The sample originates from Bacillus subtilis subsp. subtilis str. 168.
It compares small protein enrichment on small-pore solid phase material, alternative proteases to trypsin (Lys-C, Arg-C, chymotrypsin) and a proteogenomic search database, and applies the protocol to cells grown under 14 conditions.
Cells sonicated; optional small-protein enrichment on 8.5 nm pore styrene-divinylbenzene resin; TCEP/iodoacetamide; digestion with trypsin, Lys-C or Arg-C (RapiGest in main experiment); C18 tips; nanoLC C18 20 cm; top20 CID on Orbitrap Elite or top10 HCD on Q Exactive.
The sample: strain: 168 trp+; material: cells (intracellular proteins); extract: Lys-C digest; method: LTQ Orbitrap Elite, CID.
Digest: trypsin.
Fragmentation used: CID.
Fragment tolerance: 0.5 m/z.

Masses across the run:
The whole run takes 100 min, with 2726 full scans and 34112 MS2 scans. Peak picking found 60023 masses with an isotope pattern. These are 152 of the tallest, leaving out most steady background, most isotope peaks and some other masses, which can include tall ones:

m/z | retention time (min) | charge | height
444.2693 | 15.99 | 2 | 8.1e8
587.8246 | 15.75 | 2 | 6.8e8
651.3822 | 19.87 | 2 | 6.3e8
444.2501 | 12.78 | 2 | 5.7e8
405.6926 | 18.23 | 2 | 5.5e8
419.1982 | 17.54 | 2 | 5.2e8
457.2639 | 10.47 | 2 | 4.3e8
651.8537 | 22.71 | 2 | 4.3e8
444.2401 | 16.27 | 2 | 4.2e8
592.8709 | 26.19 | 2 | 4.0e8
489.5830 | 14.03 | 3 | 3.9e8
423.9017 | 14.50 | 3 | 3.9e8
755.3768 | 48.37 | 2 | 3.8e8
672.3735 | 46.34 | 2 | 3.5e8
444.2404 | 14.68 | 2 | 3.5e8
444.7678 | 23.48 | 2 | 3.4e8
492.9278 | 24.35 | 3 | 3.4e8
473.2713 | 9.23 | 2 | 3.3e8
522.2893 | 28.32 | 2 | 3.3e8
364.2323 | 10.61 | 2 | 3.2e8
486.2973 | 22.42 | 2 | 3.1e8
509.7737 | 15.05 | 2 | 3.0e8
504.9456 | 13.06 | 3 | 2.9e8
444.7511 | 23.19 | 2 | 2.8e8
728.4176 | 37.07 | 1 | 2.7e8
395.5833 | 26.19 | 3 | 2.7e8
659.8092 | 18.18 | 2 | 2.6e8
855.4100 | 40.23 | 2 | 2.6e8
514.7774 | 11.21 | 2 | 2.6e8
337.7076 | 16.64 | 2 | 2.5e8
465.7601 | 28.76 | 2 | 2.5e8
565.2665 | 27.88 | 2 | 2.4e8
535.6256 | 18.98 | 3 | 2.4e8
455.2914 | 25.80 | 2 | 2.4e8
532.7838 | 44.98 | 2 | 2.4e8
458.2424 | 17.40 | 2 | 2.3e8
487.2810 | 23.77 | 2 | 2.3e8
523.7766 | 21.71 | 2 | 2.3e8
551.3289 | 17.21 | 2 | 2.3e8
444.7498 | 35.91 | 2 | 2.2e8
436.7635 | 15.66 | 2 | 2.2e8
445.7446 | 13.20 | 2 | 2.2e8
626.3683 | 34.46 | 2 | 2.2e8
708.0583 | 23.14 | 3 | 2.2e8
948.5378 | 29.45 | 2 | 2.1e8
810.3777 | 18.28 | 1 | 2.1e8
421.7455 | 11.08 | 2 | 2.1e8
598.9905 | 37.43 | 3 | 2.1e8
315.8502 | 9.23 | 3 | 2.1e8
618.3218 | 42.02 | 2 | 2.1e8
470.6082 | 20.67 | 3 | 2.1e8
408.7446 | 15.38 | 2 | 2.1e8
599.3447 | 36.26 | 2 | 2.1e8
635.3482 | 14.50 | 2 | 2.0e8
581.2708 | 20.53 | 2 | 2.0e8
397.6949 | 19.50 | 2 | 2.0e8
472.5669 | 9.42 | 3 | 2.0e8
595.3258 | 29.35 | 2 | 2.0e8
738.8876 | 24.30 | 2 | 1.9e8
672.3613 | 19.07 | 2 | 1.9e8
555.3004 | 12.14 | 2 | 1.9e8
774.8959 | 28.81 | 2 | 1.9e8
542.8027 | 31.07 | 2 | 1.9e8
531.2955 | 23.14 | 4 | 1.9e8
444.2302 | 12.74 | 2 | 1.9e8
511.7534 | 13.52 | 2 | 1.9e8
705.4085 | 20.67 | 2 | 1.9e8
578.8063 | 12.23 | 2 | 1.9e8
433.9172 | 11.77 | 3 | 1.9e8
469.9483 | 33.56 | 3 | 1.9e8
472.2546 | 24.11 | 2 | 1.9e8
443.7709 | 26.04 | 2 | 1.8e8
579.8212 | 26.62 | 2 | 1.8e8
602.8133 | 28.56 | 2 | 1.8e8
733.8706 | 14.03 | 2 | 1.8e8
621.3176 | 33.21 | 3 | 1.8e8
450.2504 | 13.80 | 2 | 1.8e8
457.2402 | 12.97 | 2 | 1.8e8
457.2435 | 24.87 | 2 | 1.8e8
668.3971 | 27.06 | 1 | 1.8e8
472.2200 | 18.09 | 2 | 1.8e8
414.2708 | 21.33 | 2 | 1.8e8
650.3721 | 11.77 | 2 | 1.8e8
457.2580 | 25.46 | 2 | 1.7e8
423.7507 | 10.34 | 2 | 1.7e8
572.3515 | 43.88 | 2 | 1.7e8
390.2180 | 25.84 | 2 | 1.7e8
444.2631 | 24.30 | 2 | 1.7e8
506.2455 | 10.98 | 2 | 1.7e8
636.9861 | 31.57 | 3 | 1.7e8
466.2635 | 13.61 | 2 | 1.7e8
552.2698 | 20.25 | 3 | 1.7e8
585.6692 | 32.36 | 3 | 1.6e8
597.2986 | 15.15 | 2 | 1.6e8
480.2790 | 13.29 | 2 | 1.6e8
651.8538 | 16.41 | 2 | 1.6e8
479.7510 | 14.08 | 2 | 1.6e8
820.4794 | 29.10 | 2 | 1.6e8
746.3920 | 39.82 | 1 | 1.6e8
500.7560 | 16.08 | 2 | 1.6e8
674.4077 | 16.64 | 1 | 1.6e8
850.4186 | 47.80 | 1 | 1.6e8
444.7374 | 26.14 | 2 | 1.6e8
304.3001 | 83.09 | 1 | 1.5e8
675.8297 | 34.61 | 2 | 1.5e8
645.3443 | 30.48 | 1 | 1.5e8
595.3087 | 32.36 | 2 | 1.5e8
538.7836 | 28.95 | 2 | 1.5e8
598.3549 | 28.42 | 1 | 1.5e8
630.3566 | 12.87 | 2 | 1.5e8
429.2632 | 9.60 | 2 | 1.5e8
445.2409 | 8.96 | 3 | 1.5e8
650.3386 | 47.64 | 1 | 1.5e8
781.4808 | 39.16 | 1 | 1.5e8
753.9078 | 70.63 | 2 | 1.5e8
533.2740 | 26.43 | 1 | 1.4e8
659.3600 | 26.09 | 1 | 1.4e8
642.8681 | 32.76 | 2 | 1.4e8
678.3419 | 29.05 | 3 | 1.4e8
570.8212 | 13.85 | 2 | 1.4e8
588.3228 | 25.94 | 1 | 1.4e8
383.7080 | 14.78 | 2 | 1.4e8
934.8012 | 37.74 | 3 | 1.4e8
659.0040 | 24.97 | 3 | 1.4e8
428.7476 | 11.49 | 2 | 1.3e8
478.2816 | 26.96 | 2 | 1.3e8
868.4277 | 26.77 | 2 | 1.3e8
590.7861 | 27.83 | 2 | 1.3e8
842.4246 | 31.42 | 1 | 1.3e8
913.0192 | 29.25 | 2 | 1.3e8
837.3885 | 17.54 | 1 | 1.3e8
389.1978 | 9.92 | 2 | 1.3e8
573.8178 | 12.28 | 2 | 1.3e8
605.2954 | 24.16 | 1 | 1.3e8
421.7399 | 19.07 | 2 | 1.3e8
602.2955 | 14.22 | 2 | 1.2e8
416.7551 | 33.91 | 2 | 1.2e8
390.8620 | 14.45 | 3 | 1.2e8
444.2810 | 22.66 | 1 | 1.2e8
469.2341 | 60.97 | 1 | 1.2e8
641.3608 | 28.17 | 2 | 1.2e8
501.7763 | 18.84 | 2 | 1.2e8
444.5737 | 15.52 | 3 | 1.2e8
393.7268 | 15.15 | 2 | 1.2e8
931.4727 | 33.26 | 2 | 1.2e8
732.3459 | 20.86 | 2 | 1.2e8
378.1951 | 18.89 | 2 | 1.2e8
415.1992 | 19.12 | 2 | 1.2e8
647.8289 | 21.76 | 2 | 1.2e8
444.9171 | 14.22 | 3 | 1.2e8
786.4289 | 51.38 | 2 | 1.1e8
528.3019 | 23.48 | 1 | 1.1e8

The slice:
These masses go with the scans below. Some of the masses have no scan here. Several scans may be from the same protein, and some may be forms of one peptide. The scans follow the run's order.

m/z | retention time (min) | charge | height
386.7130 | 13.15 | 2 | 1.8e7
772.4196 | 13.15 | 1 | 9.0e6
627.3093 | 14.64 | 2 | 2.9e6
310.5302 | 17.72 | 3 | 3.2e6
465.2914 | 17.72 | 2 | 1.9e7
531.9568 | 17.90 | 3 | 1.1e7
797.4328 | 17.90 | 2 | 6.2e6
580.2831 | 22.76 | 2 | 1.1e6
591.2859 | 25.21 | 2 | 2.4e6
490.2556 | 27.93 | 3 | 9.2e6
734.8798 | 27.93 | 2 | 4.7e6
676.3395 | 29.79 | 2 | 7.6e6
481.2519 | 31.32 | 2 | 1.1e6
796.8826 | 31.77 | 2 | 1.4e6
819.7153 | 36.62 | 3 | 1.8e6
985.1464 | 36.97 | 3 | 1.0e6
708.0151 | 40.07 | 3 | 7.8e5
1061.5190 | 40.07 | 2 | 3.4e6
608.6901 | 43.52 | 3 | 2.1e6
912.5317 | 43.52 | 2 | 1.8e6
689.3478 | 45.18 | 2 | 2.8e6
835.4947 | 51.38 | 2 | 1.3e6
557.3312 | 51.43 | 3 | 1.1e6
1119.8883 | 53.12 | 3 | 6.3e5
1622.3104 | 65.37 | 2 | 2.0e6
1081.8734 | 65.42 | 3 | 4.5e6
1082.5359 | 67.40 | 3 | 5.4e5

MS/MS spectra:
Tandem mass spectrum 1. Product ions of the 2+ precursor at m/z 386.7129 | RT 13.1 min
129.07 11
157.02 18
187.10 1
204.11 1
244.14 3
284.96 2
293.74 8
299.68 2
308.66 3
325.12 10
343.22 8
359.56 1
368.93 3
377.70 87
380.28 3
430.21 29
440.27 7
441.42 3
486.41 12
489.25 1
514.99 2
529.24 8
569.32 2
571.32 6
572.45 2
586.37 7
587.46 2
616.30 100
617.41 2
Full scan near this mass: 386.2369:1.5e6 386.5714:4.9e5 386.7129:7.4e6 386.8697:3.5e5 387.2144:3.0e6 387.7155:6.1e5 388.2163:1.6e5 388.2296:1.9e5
Ranking:
- GVSVPEGK | 99%
Explained peaks: 616.30 = y6 | 377.70 = p-18^2 | 430.21 = y4 | 157.02 = b2 | 129.07 = a2 or y1-18 | 325.12 = b4-18 | 343.22 = b4 | 529.24 = y5 | 440.27 = b5 | 441.42 = b5 M+1 | 308.66 = y6^2 | 244.14 = b3 | 617.41 = y6 M+1 | 569.32 = b6 | 204.11 = y2

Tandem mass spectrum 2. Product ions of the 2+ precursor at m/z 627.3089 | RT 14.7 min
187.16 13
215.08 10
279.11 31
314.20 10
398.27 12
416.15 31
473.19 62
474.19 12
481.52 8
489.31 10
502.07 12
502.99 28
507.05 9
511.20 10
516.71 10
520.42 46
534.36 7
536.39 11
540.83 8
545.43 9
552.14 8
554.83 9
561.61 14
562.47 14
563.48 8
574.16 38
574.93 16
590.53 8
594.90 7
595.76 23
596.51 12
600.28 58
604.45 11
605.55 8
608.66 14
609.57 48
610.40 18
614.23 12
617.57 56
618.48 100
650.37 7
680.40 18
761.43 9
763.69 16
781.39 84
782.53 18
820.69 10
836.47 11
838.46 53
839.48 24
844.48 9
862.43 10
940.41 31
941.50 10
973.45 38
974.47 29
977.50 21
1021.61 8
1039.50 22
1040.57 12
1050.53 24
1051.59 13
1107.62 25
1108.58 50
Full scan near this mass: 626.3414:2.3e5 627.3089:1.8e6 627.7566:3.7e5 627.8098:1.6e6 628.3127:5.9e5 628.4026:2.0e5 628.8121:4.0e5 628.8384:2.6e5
Ranking:
- TLVTHQTGPDGQ | 99%
Explained peaks: 618.48 = p-18^2 | 781.39 = b7 | 473.19 = y5 | 838.46 = b8 | 520.42 = y10^2 | 574.16 = y6 | 416.15 = y4 | 940.41 = y9 | 1107.62 = b11 | 1050.53 = b10 | 1039.50 = y10 | 680.40 = b6 | 782.53 = b7 M+1 | 1051.59 = b10 M+1 | 187.16 = a2 | 474.19 = y5 M+1 | 398.27 = y4-18 or b4-17 | 1040.57 = y10 M+1 | 314.20 = b3 | 941.50 = y9 M+1 | 215.08 = b2 | 552.14 = b5 | 1021.61 = y10-18 | 534.36 = b5-18

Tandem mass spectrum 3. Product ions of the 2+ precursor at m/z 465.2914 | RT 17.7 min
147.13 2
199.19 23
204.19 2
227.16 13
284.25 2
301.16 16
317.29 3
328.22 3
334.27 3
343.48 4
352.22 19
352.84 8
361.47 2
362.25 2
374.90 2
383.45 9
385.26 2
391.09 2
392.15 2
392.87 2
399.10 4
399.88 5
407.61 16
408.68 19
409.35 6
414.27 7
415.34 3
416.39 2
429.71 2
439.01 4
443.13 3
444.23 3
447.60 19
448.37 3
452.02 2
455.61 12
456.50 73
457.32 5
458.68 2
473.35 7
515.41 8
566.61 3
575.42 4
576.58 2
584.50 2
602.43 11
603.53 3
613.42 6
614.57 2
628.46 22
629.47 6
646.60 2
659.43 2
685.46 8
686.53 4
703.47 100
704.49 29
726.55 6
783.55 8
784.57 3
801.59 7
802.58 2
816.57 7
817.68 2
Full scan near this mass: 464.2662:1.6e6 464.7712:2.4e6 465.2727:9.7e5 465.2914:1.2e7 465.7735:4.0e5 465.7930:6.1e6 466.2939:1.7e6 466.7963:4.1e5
Ranking:
- LLTERLGK | 99%
Explained peaks: 703.47 = y6 | 456.50 = p-18^2 | 704.49 = y6 M+1 | 199.19 = a2 | 408.68 = y7^2 | 352.22 = y6^2 | 227.16 = b2 | 602.43 = y5 | 685.46 = y6-18 | 783.55 = b7 | 473.35 = y4 | 816.57 = y7 | 726.55 = b6 | 613.42 = b5 | 317.29 = y3 | 784.57 = b7 M+1 | 603.53 = y5 M+1 | 328.22 = b3 | 204.19 = y2 | 817.68 = y7 M+1 | 147.13 = y1 | 584.50 = y5-18 | 614.57 = b5 M+1

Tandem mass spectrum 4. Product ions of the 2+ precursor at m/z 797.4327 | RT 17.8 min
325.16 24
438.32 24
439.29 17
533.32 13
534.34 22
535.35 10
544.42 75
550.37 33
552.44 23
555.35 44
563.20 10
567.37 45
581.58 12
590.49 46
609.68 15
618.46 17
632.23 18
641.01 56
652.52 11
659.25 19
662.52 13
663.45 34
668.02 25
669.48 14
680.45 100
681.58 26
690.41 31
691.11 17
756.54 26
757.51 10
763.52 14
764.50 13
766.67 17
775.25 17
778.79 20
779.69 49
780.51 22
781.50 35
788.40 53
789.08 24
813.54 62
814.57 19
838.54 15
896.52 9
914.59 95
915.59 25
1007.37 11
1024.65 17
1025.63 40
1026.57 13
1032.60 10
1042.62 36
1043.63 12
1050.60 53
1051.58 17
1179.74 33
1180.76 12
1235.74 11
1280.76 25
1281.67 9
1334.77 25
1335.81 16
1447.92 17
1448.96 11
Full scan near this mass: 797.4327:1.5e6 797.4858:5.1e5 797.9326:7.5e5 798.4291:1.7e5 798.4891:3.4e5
Relative to scan 2, the neutral mass is about 340.25 Da heavier. Shared peaks include scan 2's b5, b6, b7, b8 and b10. Moved by the same mass: that scan's b11 to 1447.92 (b14 here), y4 to 756.54 (y7 here), y5 to 813.54 (y8 here), y6 to 914.59 (y9 here), y9 to 1280.76 (y12 here).
Ranking:
- TLVTHQTGPDGQVIK | 99%
Explained peaks: 680.45 = b6 | 914.59 = y9 | 544.42 = y5 | 813.54 = y8 | 641.01 = y12^2 | 1050.60 = b10 | 788.40 = p-18^2 | 590.49 = y11^2 | 1025.63 = y10-17 | 1042.62 = y10 | 781.50 = b7 | 663.45 = b6-17 | 1179.74 = y11 | 690.41 = y13^2 | 756.54 = y7 | 681.58 = b6 M+1 | 668.02 = b13^2 | 915.59 = y9 M+1 | 1280.76 = y12 | 1334.77 = b13 | 552.44 = b5 | 534.34 = b5-18 | 814.57 = y8 M+1 | 1447.92 = b14 | 618.46 = b12^2 | 1024.65 = y10-18 | 1051.58 = b10 M+1 | 1335.81 = b13 M+1 | 838.54 = b8 | 763.52 = b7-18 | 1026.57 = y10-17 M+1 | 662.52 = b6-18 | 1180.76 = y11 M+1 | 1043.63 = y10 M+1 | 1448.96 = b14 M+1 | 652.52 = a6 | 1235.74 = b12 | 535.35 = b5-18 M+1 | 757.51 = y7 M+1 | 1032.60 = b10-18 | 1281.67 = y12 M+1 | 896.52 = y9-18

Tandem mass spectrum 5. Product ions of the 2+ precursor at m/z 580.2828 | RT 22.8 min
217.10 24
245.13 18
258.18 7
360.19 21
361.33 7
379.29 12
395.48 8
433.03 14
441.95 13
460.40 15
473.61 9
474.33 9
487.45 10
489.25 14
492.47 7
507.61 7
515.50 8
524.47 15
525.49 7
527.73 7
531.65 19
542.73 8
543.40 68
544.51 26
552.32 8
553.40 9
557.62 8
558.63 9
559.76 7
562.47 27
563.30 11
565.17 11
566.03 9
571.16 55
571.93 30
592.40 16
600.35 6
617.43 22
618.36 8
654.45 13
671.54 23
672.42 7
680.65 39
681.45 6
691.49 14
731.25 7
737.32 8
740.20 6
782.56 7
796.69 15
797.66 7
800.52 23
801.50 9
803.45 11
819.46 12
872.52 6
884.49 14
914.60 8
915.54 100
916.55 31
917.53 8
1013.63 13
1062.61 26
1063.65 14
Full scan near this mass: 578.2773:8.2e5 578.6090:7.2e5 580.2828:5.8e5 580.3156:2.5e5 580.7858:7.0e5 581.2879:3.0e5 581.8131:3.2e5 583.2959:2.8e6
Ranking:
- PFDEQPGIEK | 99%
Explained peaks: 915.54 = y8 | 543.40 = y5 | 571.16 = p-18^2 | 916.55 = y8 M+1 | 1062.61 = y9 | 544.51 = y5 M+1 | 671.54 = y6 | 800.52 = y7 | 617.43 = b5 | 360.19 = b3 | 245.13 = b2 | 489.25 = b4 | 1063.65 = y9 M+1 | 884.49 = b8 | 654.45 = y6-17 | 1013.63 = b9 | 801.50 = y7 M+1 | 618.36 = b5 M+1 | 782.56 = y7-18 | 361.33 = b3 M+1 | 258.18 = y2-18 | 672.42 = y6 M+1 | 600.35 = b5-17

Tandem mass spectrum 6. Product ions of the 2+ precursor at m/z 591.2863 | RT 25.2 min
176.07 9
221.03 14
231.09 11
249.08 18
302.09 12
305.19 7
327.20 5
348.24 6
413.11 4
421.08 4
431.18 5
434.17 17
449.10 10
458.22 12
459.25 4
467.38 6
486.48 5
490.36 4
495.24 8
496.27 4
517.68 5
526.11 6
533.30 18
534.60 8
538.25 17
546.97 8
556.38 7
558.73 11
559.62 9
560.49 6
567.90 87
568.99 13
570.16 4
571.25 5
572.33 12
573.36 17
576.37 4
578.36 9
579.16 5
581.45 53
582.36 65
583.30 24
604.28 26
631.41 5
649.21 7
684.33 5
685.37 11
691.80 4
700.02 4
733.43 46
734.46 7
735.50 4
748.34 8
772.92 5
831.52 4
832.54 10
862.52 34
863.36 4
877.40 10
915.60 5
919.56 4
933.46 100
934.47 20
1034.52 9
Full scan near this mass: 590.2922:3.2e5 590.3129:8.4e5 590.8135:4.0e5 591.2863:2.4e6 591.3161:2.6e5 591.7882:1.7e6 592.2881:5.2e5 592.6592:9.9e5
Ranking:
- FTAEEAVESAK | 99%
Explained peaks: 933.46 = y9 | 582.36 = p-18^2 | 733.43 = y7 | 862.52 = y8 | 604.28 = y6 | 934.47 = y9 M+1 | 533.30 = y5 | 249.08 = b2 | 434.17 = y4 | 221.03 = a2 | 458.22 = y9-18^2 | 302.09 = b3-18 | 231.09 = b2-18 | 449.10 = b4 | 877.40 = b8 | 1034.52 = y10 | 578.36 = b5 | 748.34 = b7 | 734.46 = y7 M+1 | 305.19 = y3 | 649.21 = b6 | 467.38 = y9^2 | 631.41 = b6-18 | 431.18 = b4-18 | 863.36 = y8 M+1

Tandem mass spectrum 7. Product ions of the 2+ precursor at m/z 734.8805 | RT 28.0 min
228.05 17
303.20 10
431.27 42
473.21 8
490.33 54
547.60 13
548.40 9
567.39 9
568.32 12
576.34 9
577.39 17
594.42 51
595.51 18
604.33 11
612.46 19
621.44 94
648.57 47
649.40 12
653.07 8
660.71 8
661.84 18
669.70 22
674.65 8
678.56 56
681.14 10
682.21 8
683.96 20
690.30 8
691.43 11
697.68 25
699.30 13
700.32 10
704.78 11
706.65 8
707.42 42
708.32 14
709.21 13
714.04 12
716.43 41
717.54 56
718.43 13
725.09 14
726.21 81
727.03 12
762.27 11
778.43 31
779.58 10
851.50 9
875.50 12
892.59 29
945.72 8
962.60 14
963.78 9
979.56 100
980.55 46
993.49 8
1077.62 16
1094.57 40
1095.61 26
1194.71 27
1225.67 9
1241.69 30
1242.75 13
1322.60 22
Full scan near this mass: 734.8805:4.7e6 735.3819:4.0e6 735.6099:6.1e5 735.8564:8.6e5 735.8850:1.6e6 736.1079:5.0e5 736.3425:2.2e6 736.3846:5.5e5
Ranking:
- LNFDSNALYRQK | 99%
Explained peaks: 979.56 = y8 | 621.44 = y10^2 | 726.21 = p-18^2 | 678.56 = y11^2 | 490.33 = b4 | 594.42 = y4 | 980.55 = y8 M+1 | 431.27 = y3 | 707.42 = y5 | 1094.57 = y9 | 778.43 = y6 | 1241.69 = y10 | 892.59 = y7 | 1194.71 = b10 | 1095.61 = y9 M+1 | 1322.60 = b11 | 595.51 = y4 M+1 | 577.39 = b5 or y4-17 | 228.05 = b2 | 1077.62 = y9-17 | 962.60 = y8-17 | 708.32 = y5 M+1 | 1242.75 = y10 M+1 | 875.50 = b8 | 691.43 = b6 | 762.27 = b7 | 779.58 = y6 M+1 | 963.78 = y8-17 M+1 | 576.34 = y4-18 | 473.21 = b4-17 | 653.07 = b11-18^2

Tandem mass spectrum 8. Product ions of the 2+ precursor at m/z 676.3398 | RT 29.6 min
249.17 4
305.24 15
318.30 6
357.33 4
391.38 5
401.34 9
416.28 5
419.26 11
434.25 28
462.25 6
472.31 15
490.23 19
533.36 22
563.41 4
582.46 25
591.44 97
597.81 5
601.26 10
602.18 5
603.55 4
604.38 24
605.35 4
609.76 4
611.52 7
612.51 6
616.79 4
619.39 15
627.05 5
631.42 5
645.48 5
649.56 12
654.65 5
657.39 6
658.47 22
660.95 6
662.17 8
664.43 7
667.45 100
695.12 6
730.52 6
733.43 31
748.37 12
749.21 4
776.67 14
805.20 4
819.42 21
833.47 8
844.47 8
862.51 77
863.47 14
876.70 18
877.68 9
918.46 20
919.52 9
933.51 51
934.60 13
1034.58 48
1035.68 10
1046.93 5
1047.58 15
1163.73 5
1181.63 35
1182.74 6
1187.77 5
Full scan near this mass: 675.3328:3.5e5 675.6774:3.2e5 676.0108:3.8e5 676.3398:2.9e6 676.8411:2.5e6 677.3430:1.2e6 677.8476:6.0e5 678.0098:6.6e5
Against scan 6, this peptide measures about 170.11 Da heavier. The peaks in common include scan 6's y3, y4, y5, y6, y7, y8, y9 and y10. Moved by the same mass: that scan's b2 to 419.26 (b4 here), b4 to 619.39 (b6 here), b5 to 748.37 (b7 here), b6 to 819.42 (b8 here), b7 to 918.46 (b9 here).
Ranking:
- VAFTAEEAVESAK | 99%
Explained peaks: 667.45 = p-18^2 | 591.44 = y11^2 | 862.51 = y8 | 933.51 = y9 | 1034.58 = y10 | 1181.63 = y11 | 733.43 = y7 | 434.25 = y4 | 582.46 = y11-18^2 | 604.38 = y6 | 533.36 = y5 | 819.42 = b8 | 918.46 = b9 | 490.23 = b5 | 305.24 = y3 | 619.39 = b6 | 472.31 = b5-18 | 1047.58 = b10 | 863.47 = y8 M+1 | 934.60 = y9 M+1 | 748.37 = b7 | 419.26 = b4 | 1035.68 = y10 M+1 | 601.26 = b6-18 | 919.52 = b9 M+1 | 401.34 = b4-18 | 844.47 = y8-18 | 318.30 = b3 | 462.25 = a5 | 1182.74 = y11 M+1 | 730.52 = b7-18 | 416.28 = y4-18 | 391.38 = a4 | 627.05 = y12^2 | 1163.73 = y11-18 | 602.18 = b6-18 M+1 | 749.21 = b7 M+1 | 605.35 = y6 M+1

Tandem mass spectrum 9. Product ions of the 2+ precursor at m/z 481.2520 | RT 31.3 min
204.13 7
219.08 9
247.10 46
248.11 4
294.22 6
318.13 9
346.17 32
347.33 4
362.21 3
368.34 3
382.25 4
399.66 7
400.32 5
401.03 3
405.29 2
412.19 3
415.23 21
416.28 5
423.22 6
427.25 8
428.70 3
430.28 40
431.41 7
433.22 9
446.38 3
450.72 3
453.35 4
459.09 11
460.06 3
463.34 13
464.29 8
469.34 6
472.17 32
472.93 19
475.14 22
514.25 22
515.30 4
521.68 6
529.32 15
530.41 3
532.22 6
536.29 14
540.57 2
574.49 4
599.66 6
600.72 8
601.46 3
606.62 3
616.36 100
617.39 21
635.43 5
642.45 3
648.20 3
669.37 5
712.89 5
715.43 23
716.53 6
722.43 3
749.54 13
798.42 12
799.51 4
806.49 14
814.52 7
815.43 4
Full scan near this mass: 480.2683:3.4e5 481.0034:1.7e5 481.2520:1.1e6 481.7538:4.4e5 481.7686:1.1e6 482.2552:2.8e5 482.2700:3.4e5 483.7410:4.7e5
Ranking: no peptide assigned

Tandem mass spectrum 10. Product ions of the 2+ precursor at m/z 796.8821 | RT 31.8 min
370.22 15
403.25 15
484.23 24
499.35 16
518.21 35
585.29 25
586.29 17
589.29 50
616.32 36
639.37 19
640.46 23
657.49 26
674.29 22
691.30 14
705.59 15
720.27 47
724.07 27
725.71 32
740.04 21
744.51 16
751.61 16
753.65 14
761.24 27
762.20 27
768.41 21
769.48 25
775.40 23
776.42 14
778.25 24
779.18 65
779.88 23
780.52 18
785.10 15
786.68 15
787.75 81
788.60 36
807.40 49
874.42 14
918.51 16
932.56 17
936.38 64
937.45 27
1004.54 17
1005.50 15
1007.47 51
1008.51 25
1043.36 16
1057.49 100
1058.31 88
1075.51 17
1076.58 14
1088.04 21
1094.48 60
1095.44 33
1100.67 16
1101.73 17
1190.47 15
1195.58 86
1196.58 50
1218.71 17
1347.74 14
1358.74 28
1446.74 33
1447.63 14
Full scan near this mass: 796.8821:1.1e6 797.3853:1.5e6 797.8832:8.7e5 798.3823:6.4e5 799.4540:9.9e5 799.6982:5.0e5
Ranking:
- GLNITSAESMADGAQK | 99%
Explained peaks: 1057.49 = b11-18 | 1195.58 = y12 | 787.75 = p-18^2 | 936.38 = y9 | 1094.48 = y11 | 1007.47 = y10 | 589.29 = y6 | 1196.58 = y12 M+1 | 807.40 = y8 | 720.27 = y7 | 518.21 = y5 | 1095.44 = y11 M+1 | 1446.74 = b15 | 937.45 = y9 M+1 | 657.49 = b7 | 769.48 = b8-17 | 1008.51 = y10 M+1 | 768.41 = b8-18 or y15^2 | 639.37 = b7-18 | 1075.51 = b11 | 586.29 = b6 | 1004.54 = b10 | 499.35 = b5 | 1190.47 = b12 | 403.25 = y4 | 370.22 = a4 | 1447.63 = b15 M+1 | 1076.58 = b11 M+1

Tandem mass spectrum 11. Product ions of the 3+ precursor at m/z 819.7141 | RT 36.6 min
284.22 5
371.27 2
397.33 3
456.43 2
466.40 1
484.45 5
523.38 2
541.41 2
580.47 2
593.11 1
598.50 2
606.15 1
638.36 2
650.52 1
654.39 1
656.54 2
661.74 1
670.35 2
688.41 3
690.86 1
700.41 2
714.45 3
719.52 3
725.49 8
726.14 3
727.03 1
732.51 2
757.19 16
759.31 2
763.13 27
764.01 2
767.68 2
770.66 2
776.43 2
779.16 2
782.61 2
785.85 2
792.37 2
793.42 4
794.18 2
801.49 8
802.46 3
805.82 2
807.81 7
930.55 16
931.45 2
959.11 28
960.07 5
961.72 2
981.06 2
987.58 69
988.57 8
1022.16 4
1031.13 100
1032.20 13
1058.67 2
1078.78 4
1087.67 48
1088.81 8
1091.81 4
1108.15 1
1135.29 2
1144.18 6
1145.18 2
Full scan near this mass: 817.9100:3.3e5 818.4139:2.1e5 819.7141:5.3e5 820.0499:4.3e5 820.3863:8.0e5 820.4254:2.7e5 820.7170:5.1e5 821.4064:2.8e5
Ranking:
- GIILSGGPNSVYDENSFRC[Carbamidomethyl]DEK | 90%
Explained peaks: 1031.13 = y18^2 | 987.58 = y17^2 | 1087.67 = y19^2 | 959.11 = y16^2 | 763.13 = y20^3 | 930.55 = y15^2 | 757.19 = y20-18^3 | 725.49 = y19^3 | 1144.18 = y20^2 | 284.22 = b3 | 484.45 = b5 | 793.42 = b16-18^2 | 1091.81 = b20^2 | 397.33 = b4 | 541.41 = b6 | 523.38 = b6-18

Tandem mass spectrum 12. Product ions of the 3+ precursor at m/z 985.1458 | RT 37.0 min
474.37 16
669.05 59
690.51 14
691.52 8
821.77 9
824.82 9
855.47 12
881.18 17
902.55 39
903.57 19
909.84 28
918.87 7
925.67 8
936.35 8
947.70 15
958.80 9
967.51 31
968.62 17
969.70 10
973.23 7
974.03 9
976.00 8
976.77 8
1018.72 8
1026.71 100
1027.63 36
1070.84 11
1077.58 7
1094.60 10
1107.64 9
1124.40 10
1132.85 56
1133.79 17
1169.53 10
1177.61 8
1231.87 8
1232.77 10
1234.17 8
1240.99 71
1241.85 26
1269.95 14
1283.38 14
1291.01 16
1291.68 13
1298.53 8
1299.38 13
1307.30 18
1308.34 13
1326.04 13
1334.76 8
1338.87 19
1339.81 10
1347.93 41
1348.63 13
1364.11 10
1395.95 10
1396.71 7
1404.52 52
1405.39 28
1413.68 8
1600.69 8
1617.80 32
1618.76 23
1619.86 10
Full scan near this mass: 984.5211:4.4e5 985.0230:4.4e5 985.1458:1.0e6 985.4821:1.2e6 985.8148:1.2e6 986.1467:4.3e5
Ranking:
- LNIGNNNLSNYERDYRDPDTDTLLK | 90%
Explained peaks: 1026.71 = b17^2 | 1240.99 = b21^2 | 669.05 = y11^2 | 1132.85 = b19^2 | 1404.52 = b24^2 | 1347.93 = b23^2 | 902.55 = y8 | 1617.80 = b14 | 909.84 = y23^3 | 1618.76 = b14 M+1 | 903.57 = y8 M+1 | 1338.87 = b23-18^2 | 1307.30 = y22^2 | 1291.01 = b22^2 | 474.37 = y4 | 947.70 = y24^3 | 690.51 = y6 | 1364.11 = y23^2 | 1107.64 = y18^2 | 691.52 = y6 M+1 | 1231.87 = b21-18^2 | 1600.69 = b14-17

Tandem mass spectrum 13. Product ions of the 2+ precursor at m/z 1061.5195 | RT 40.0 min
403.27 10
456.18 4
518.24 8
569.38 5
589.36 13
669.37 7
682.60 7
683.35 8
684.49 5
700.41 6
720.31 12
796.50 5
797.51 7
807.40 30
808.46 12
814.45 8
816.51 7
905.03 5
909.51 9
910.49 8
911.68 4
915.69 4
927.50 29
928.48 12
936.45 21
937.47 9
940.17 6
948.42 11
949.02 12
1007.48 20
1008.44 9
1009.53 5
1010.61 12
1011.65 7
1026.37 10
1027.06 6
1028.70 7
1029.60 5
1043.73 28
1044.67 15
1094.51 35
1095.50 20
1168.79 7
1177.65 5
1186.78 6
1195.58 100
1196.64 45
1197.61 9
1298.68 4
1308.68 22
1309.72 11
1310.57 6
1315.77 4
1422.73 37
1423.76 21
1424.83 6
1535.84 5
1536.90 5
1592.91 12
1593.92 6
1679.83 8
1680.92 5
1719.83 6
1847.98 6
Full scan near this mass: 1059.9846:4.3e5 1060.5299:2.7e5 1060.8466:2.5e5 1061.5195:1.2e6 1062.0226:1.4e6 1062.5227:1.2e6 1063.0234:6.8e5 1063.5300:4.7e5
Relative to scan 10, the neutral mass is about 529.27 Da heavier. Recurring here: scan 10's y5, y6, y7, y8, y9, y10, y11 and y12. Moved by the same mass: that scan's b5 to 1028.70 (b10 here), b7 to 1186.78 (b12 here), b12 to 1719.83 (b17 here).
Ranking:
- ILSESGLNITSAESMADGAQK | 99%
Explained peaks: 1195.58 = y12 | 1196.64 = y12 M+1 | 1422.73 = y14 | 1094.51 = y11 | 807.40 = y8 | 927.50 = b9 | 1308.68 = y13 | 936.45 = y9 | 1423.76 = y14 M+1 | 1007.48 = y10 | 1095.50 = y11 M+1 | 589.36 = y6 | 720.31 = y7 | 1592.91 = y16 | 808.46 = y8 M+1 | 1010.61 = b10-18 | 928.48 = b9 M+1 | 1309.72 = y13 M+1 | 948.42 = y19^2 | 403.27 = y4 | 1008.44 = y10 M+1 | 937.47 = y9 M+1 | 909.51 = b9-18 | 683.35 = b7-17 | 1679.83 = y17 | 518.24 = y5 | 814.45 = b8 | 1028.70 = b10 | 797.51 = b8-17 | 1168.79 = b12-18 | 1593.92 = y16 M+1 | 700.41 = b7 | 1719.83 = b17 | 1186.78 = b12 | 1847.98 = b19 | 905.03 = y18^2 | 1536.90 = y15 M+1 | 1535.84 = y15 | 796.50 = b8-18 | 1029.60 = b10 M+1 | 684.49 = b7-17 M+1 | 1177.65 = y12-18 | 569.38 = b6-18 | 1680.92 = y17 M+1 | 1298.68 = b13-17 | 1315.77 = b13

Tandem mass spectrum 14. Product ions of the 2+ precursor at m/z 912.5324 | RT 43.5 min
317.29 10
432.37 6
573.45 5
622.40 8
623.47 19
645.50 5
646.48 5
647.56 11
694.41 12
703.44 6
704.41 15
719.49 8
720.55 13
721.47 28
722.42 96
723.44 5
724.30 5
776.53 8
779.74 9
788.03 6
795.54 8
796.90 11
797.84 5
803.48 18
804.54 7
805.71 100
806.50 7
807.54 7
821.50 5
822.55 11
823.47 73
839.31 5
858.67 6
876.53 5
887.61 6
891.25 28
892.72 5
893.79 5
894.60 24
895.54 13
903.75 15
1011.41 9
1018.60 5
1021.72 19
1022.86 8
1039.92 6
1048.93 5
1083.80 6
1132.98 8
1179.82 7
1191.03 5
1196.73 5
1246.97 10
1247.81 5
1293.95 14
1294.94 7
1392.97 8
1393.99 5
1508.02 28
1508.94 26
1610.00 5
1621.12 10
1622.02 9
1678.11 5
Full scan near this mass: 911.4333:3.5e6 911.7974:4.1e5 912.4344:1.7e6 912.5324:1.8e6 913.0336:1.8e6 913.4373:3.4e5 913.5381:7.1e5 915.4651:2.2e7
Ranking:
- TLPLVVRLEGTNVDLGK | 99%
Explained peaks: 805.71 = y15^2 | 1508.02 = b14 | 1508.94 = b14 M+1 | 623.47 = b6 | 1021.72 = b9 | 803.48 = y8 | 903.75 = p-18^2 | 1293.95 = b12 | 647.56 = b12^2 | 1621.12 = b15 | 317.29 = y3 | 1622.02 = b15 M+1 | 779.74 = b7 | 1022.86 = b9 M+1 | 1392.97 = b13 | 804.54 = y8 M+1 | 1179.82 = b11 | 1294.94 = b12 M+1 | 432.37 = y4 | 1610.00 = y15 | 892.72 = b8 | 1393.99 = b13 M+1 | 1678.11 = b16 | 645.50 = y6

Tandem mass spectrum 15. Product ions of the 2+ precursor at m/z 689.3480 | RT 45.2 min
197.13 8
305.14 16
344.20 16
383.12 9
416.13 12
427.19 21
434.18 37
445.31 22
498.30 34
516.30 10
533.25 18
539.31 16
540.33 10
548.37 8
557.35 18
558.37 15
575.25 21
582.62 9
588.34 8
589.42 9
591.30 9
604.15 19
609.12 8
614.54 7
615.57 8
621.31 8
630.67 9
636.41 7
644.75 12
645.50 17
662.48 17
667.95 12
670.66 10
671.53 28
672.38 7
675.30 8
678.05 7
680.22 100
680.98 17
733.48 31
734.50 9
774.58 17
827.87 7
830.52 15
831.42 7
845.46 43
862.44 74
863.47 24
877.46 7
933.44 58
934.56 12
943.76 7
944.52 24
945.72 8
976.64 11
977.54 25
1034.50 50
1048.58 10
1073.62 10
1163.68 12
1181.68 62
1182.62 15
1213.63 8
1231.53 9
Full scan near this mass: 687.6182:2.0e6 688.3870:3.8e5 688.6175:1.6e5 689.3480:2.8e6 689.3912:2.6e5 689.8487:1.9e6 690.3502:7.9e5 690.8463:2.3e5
Compared with scan 8, the neutral mass is about 26.02 Da heavier. Shared peaks include scan 8's y5, y6, y7, y8, y9, y10, y11 and y11^2. Moved by the same mass: scan 8's b3 to 344.20, b4 to 445.31, b5 to 516.30, b6 to 645.50, b7 to 774.58.
Ranking:
- [Delta:H(2)C(2)]-VAFTAEEAVESAK | 85%
- none of these | 15%
Explained peaks: 680.22 = p-18^2 | 862.44 = y8 | 1181.68 = y11 | 933.44 = y9 | 1034.50 = y10 | 845.46 = b8 | 434.18 = y4 | 498.30 = b5-18 | 733.48 = y7 | 944.52 = b9 | 863.47 = y8 M+1 | 445.31 = b4 | 427.19 = b4-18 | 604.15 = y6 | 533.25 = y5 | 645.50 = b6 | 774.58 = b7 | 305.14 = y3 | 344.20 = b3 | 1182.62 = y11 M+1 | 934.56 = y9 M+1 | 1163.68 = y11-18 | 516.30 = b5 | 1073.62 = b10 | 591.30 = y11^2 | 1231.53 = b12 | 734.50 = y7 M+1 | 1213.63 = b12-18 | 945.72 = b9 M+1 | 197.13 = b2

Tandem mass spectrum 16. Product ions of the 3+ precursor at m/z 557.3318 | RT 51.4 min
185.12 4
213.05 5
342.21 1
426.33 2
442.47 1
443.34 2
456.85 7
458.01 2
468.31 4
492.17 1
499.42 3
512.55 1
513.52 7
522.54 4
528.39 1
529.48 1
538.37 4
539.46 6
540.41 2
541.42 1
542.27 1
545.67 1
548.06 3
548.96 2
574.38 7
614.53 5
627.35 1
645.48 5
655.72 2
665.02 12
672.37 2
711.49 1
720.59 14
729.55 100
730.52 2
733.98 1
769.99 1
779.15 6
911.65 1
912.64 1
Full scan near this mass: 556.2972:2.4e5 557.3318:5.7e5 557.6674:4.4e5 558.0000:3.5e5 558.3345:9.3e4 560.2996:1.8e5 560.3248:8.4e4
Ranking:
- LVETLAERIAGTVLGK | 99%
Explained peaks: 729.55 = y14^2 | 720.59 = y14-18^2 | 665.02 = y13^2 | 456.85 = b8^2 | 574.38 = y6 | 779.15 = y15^2 | 614.53 = y12^2 | 645.48 = y7 | 213.05 = b2 | 538.37 = b5-18 | 185.12 = a2 | 522.54 = y10^2 | 499.42 = y5-18

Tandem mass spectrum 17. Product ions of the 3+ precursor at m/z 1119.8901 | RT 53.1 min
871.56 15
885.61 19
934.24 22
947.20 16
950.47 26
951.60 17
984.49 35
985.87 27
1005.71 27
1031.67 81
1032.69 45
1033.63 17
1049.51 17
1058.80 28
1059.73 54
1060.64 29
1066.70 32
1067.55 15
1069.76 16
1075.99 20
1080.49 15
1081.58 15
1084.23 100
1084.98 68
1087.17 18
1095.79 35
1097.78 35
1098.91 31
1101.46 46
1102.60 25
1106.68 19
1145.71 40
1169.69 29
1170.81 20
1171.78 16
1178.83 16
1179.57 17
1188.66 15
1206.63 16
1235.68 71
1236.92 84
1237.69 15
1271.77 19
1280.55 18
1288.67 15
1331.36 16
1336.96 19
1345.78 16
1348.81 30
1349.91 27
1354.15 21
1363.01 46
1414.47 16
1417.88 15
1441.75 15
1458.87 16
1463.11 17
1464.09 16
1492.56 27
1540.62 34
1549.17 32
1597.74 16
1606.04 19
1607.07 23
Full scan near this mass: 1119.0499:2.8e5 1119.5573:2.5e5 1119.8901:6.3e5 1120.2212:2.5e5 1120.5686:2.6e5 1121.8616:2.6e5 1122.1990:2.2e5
Ranking:
- YNQ[Deamidated]LLRIEDQLAETAQYHGIN[Deamidated]SFYNLNK | 35%
- YN[Deamidated]QLLRIEDQLAETAQYHGIN[Deamidated]SFYNLNK | 25%
- YNQLLRIEDQ[Deamidated]LAETAQYHGIN[Deamidated]SFYNLNK | 10%
- YNQ[Deamidated]LLRIEDQLAETAQ[Deamidated]YHGINSFYNLNK | 10%
- none of these | 20%
Localization is not certain.
Explained peaks, assuming the first: 1236.92 = b21^2 | 1031.67 = b8 | 1363.01 = y23^2 | 1032.69 = b8 M+1 | 1540.62 = y26^2 | 1549.17 = b26^2 | 985.87 = y17^2 | 950.47 = y16^2 | 1354.15 = b23^2 or y23-18^2 | 1106.68 = y19^2 | 1271.77 = b22-18^2 | 1280.55 = b22^2 | 1179.57 = b20^2 | 1458.87 = b12 | 1441.75 = b12-17

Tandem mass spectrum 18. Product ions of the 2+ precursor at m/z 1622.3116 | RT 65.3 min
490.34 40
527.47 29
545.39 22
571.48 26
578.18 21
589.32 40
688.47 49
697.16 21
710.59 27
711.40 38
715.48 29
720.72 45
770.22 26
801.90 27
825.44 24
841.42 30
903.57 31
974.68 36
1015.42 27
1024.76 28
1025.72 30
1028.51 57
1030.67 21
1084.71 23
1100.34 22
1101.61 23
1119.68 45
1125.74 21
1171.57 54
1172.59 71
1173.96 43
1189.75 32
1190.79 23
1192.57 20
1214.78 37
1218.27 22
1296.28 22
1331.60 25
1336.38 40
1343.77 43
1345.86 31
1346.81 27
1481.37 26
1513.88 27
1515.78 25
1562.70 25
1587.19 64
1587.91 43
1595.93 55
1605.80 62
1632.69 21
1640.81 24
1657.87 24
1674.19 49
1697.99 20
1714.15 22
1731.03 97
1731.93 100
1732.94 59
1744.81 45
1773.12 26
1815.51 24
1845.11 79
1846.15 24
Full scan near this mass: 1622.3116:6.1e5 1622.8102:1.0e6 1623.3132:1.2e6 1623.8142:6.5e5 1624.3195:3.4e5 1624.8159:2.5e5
Ranking:
- GLNTAVGDEGGFAPNLGSNEEALQTIVEAIEK | 90%
Explained peaks: 1731.93 = y16 M+1 | 1731.03 = y16 | 1172.59 = b13-17 | 1587.19 = y14 | 1028.51 = y19^2 | 1171.57 = b13-18 | 1674.19 = y15 | 688.47 = y6 | 1343.77 = y12 | 589.32 = y5 | 711.40 = b8-17 | 1214.78 = y11 | 1189.75 = b13 | 1513.88 = b16 | 710.59 = b8-18 | 571.48 = y5-18 | 1640.81 = b18-17 | 1657.87 = b18 | 1101.61 = b12-17 | 1190.79 = b13 M+1 | 1030.67 = y9 | 1125.74 = y10-18

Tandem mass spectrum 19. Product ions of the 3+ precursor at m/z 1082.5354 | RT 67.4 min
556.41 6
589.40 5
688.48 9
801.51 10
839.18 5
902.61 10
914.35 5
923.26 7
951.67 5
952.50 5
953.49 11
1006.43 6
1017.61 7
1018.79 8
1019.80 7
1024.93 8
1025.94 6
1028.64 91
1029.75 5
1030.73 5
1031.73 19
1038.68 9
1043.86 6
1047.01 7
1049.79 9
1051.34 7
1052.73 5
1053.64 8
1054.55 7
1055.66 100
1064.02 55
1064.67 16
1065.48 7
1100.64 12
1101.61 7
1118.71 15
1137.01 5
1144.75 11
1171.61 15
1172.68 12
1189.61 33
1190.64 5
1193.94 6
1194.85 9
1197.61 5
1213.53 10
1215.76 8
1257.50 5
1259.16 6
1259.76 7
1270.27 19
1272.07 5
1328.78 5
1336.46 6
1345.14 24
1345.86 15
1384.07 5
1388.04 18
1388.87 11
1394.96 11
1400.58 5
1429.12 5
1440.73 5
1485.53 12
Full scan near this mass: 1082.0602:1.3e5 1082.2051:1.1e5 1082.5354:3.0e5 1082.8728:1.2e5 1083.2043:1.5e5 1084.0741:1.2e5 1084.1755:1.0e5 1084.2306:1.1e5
Ranking:
- GLNTAVGDEGGFAPNLGSNEEALQ[Deamidated]TIVEAIEK isolated at M+1 | 50%
- GLNTAVGDEGGFAPNLGSN[Deamidated]EEALQ[Deamidated]TIVEAIEK | 20%
- GLNTAVGDEGGFAPNLGSN[Deamidated]EEALQTIVEAIEK isolated at M+1 | 10%
- GLNTAVGDEGGFAPN[Deamidated]LGSNEEALQ[Deamidated]TIVEAIEK | 10%
- none of these | 10%
Explained peaks, assuming the first: 1028.64 = y19^2 | 1064.02 = y20^2 | 1189.61 = b13 | 1345.14 = y26^2 | 1270.27 = b26-18^2 | 1031.73 = y9 | 1118.71 = b12 | 1171.61 = b13-18 | 1100.64 = b12-18 | 1485.53 = b30^2 | 1172.68 = b13-18 M+1 | 1394.96 = y27^2 | 1144.75 = y10 | 953.49 = b11-18 | 902.61 = y8 | 801.51 = y7 | 1194.85 = y23^2 | 688.48 = y6 | 1215.76 = y11 | 923.26 = y17^2 | 556.41 = b6 | 1259.16 = y24^2 | 1190.64 = b13 M+1 | 589.40 = y5 | 1328.78 = b27^2

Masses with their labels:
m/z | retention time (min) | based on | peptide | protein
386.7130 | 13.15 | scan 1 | GVSVPEGK | sucC
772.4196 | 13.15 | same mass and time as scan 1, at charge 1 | GVSVPEGK | sucC
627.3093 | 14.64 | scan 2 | TLVTHQTGPDGQ | sucC
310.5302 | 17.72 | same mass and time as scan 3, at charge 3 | LLTERLGK | eno
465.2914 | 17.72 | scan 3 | LLTERLGK | eno
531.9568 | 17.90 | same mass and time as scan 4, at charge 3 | TLVTHQTGPDGQVIK | sucC
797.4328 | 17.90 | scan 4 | TLVTHQTGPDGQVIK | sucC
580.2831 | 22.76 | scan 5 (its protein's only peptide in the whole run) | PFDEQPGIEK | msrA (rests on one peptide)
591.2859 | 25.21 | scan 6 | FTAEEAVESAK | sucC
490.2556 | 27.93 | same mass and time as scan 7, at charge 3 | LNFDSNALYRQK | sucC
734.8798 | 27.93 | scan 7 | LNFDSNALYRQK | sucC
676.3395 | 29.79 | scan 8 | VAFTAEEAVESAK | sucC
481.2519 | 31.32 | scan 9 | no label | -
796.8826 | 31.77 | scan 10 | GLNITSAESMADGAQK | sucC
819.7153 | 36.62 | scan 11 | GIILSGGPNSVYDENSFRC[Carbamidomethyl]DEK | guaA
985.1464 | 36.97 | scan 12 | LNIGNNNLSNYERDYRDPDTDTLLK | immR
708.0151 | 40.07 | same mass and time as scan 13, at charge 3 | ILSESGLNITSAESMADGAQK | sucC
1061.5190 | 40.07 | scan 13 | ILSESGLNITSAESMADGAQK | sucC
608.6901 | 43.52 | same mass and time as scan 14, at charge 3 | TLPLVVRLEGTNVDLGK | sucC
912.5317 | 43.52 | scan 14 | TLPLVVRLEGTNVDLGK | sucC
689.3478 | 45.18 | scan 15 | [Delta:H(2)C(2)]-VAFTAEEAVESAK | sucC
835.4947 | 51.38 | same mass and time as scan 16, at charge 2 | LVETLAERIAGTVLGK | folB
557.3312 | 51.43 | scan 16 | LVETLAERIAGTVLGK | folB
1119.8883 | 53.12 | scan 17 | YNQ[Deamidated]LLRIEDQLAETAQYHGIN[Deamidated]SFYNLNK (only a guess) | eno, if the peptide is right
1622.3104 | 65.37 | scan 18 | GLNTAVGDEGGFAPNLGSNEEALQTIVEAIEK | eno
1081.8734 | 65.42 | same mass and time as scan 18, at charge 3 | GLNTAVGDEGGFAPNLGSNEEALQTIVEAIEK | eno
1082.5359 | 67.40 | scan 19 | GLNTAVGDEGGFAPNLGSNEEALQ[Deamidated]TIVEAIEK isolated at M+1 (modification uncertain) | eno

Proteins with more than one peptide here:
- Scans 1, 2, 4, 6, 7, 8, 10, 13, 14 and 15: 9 peptides of Succinate--CoA ligase [ADP-forming] subunit beta (sucC, P80886). These scans cover residues 16-36, 80-94, 216-227, 342-358 and 360-380 of its 385 residues.
- Scans 3, 18 and 19: 2 peptides of Enolase (eno, P37869). These scans cover residues 197-228 and 300-307 of its 430 residues. Scan 17 may belong here too.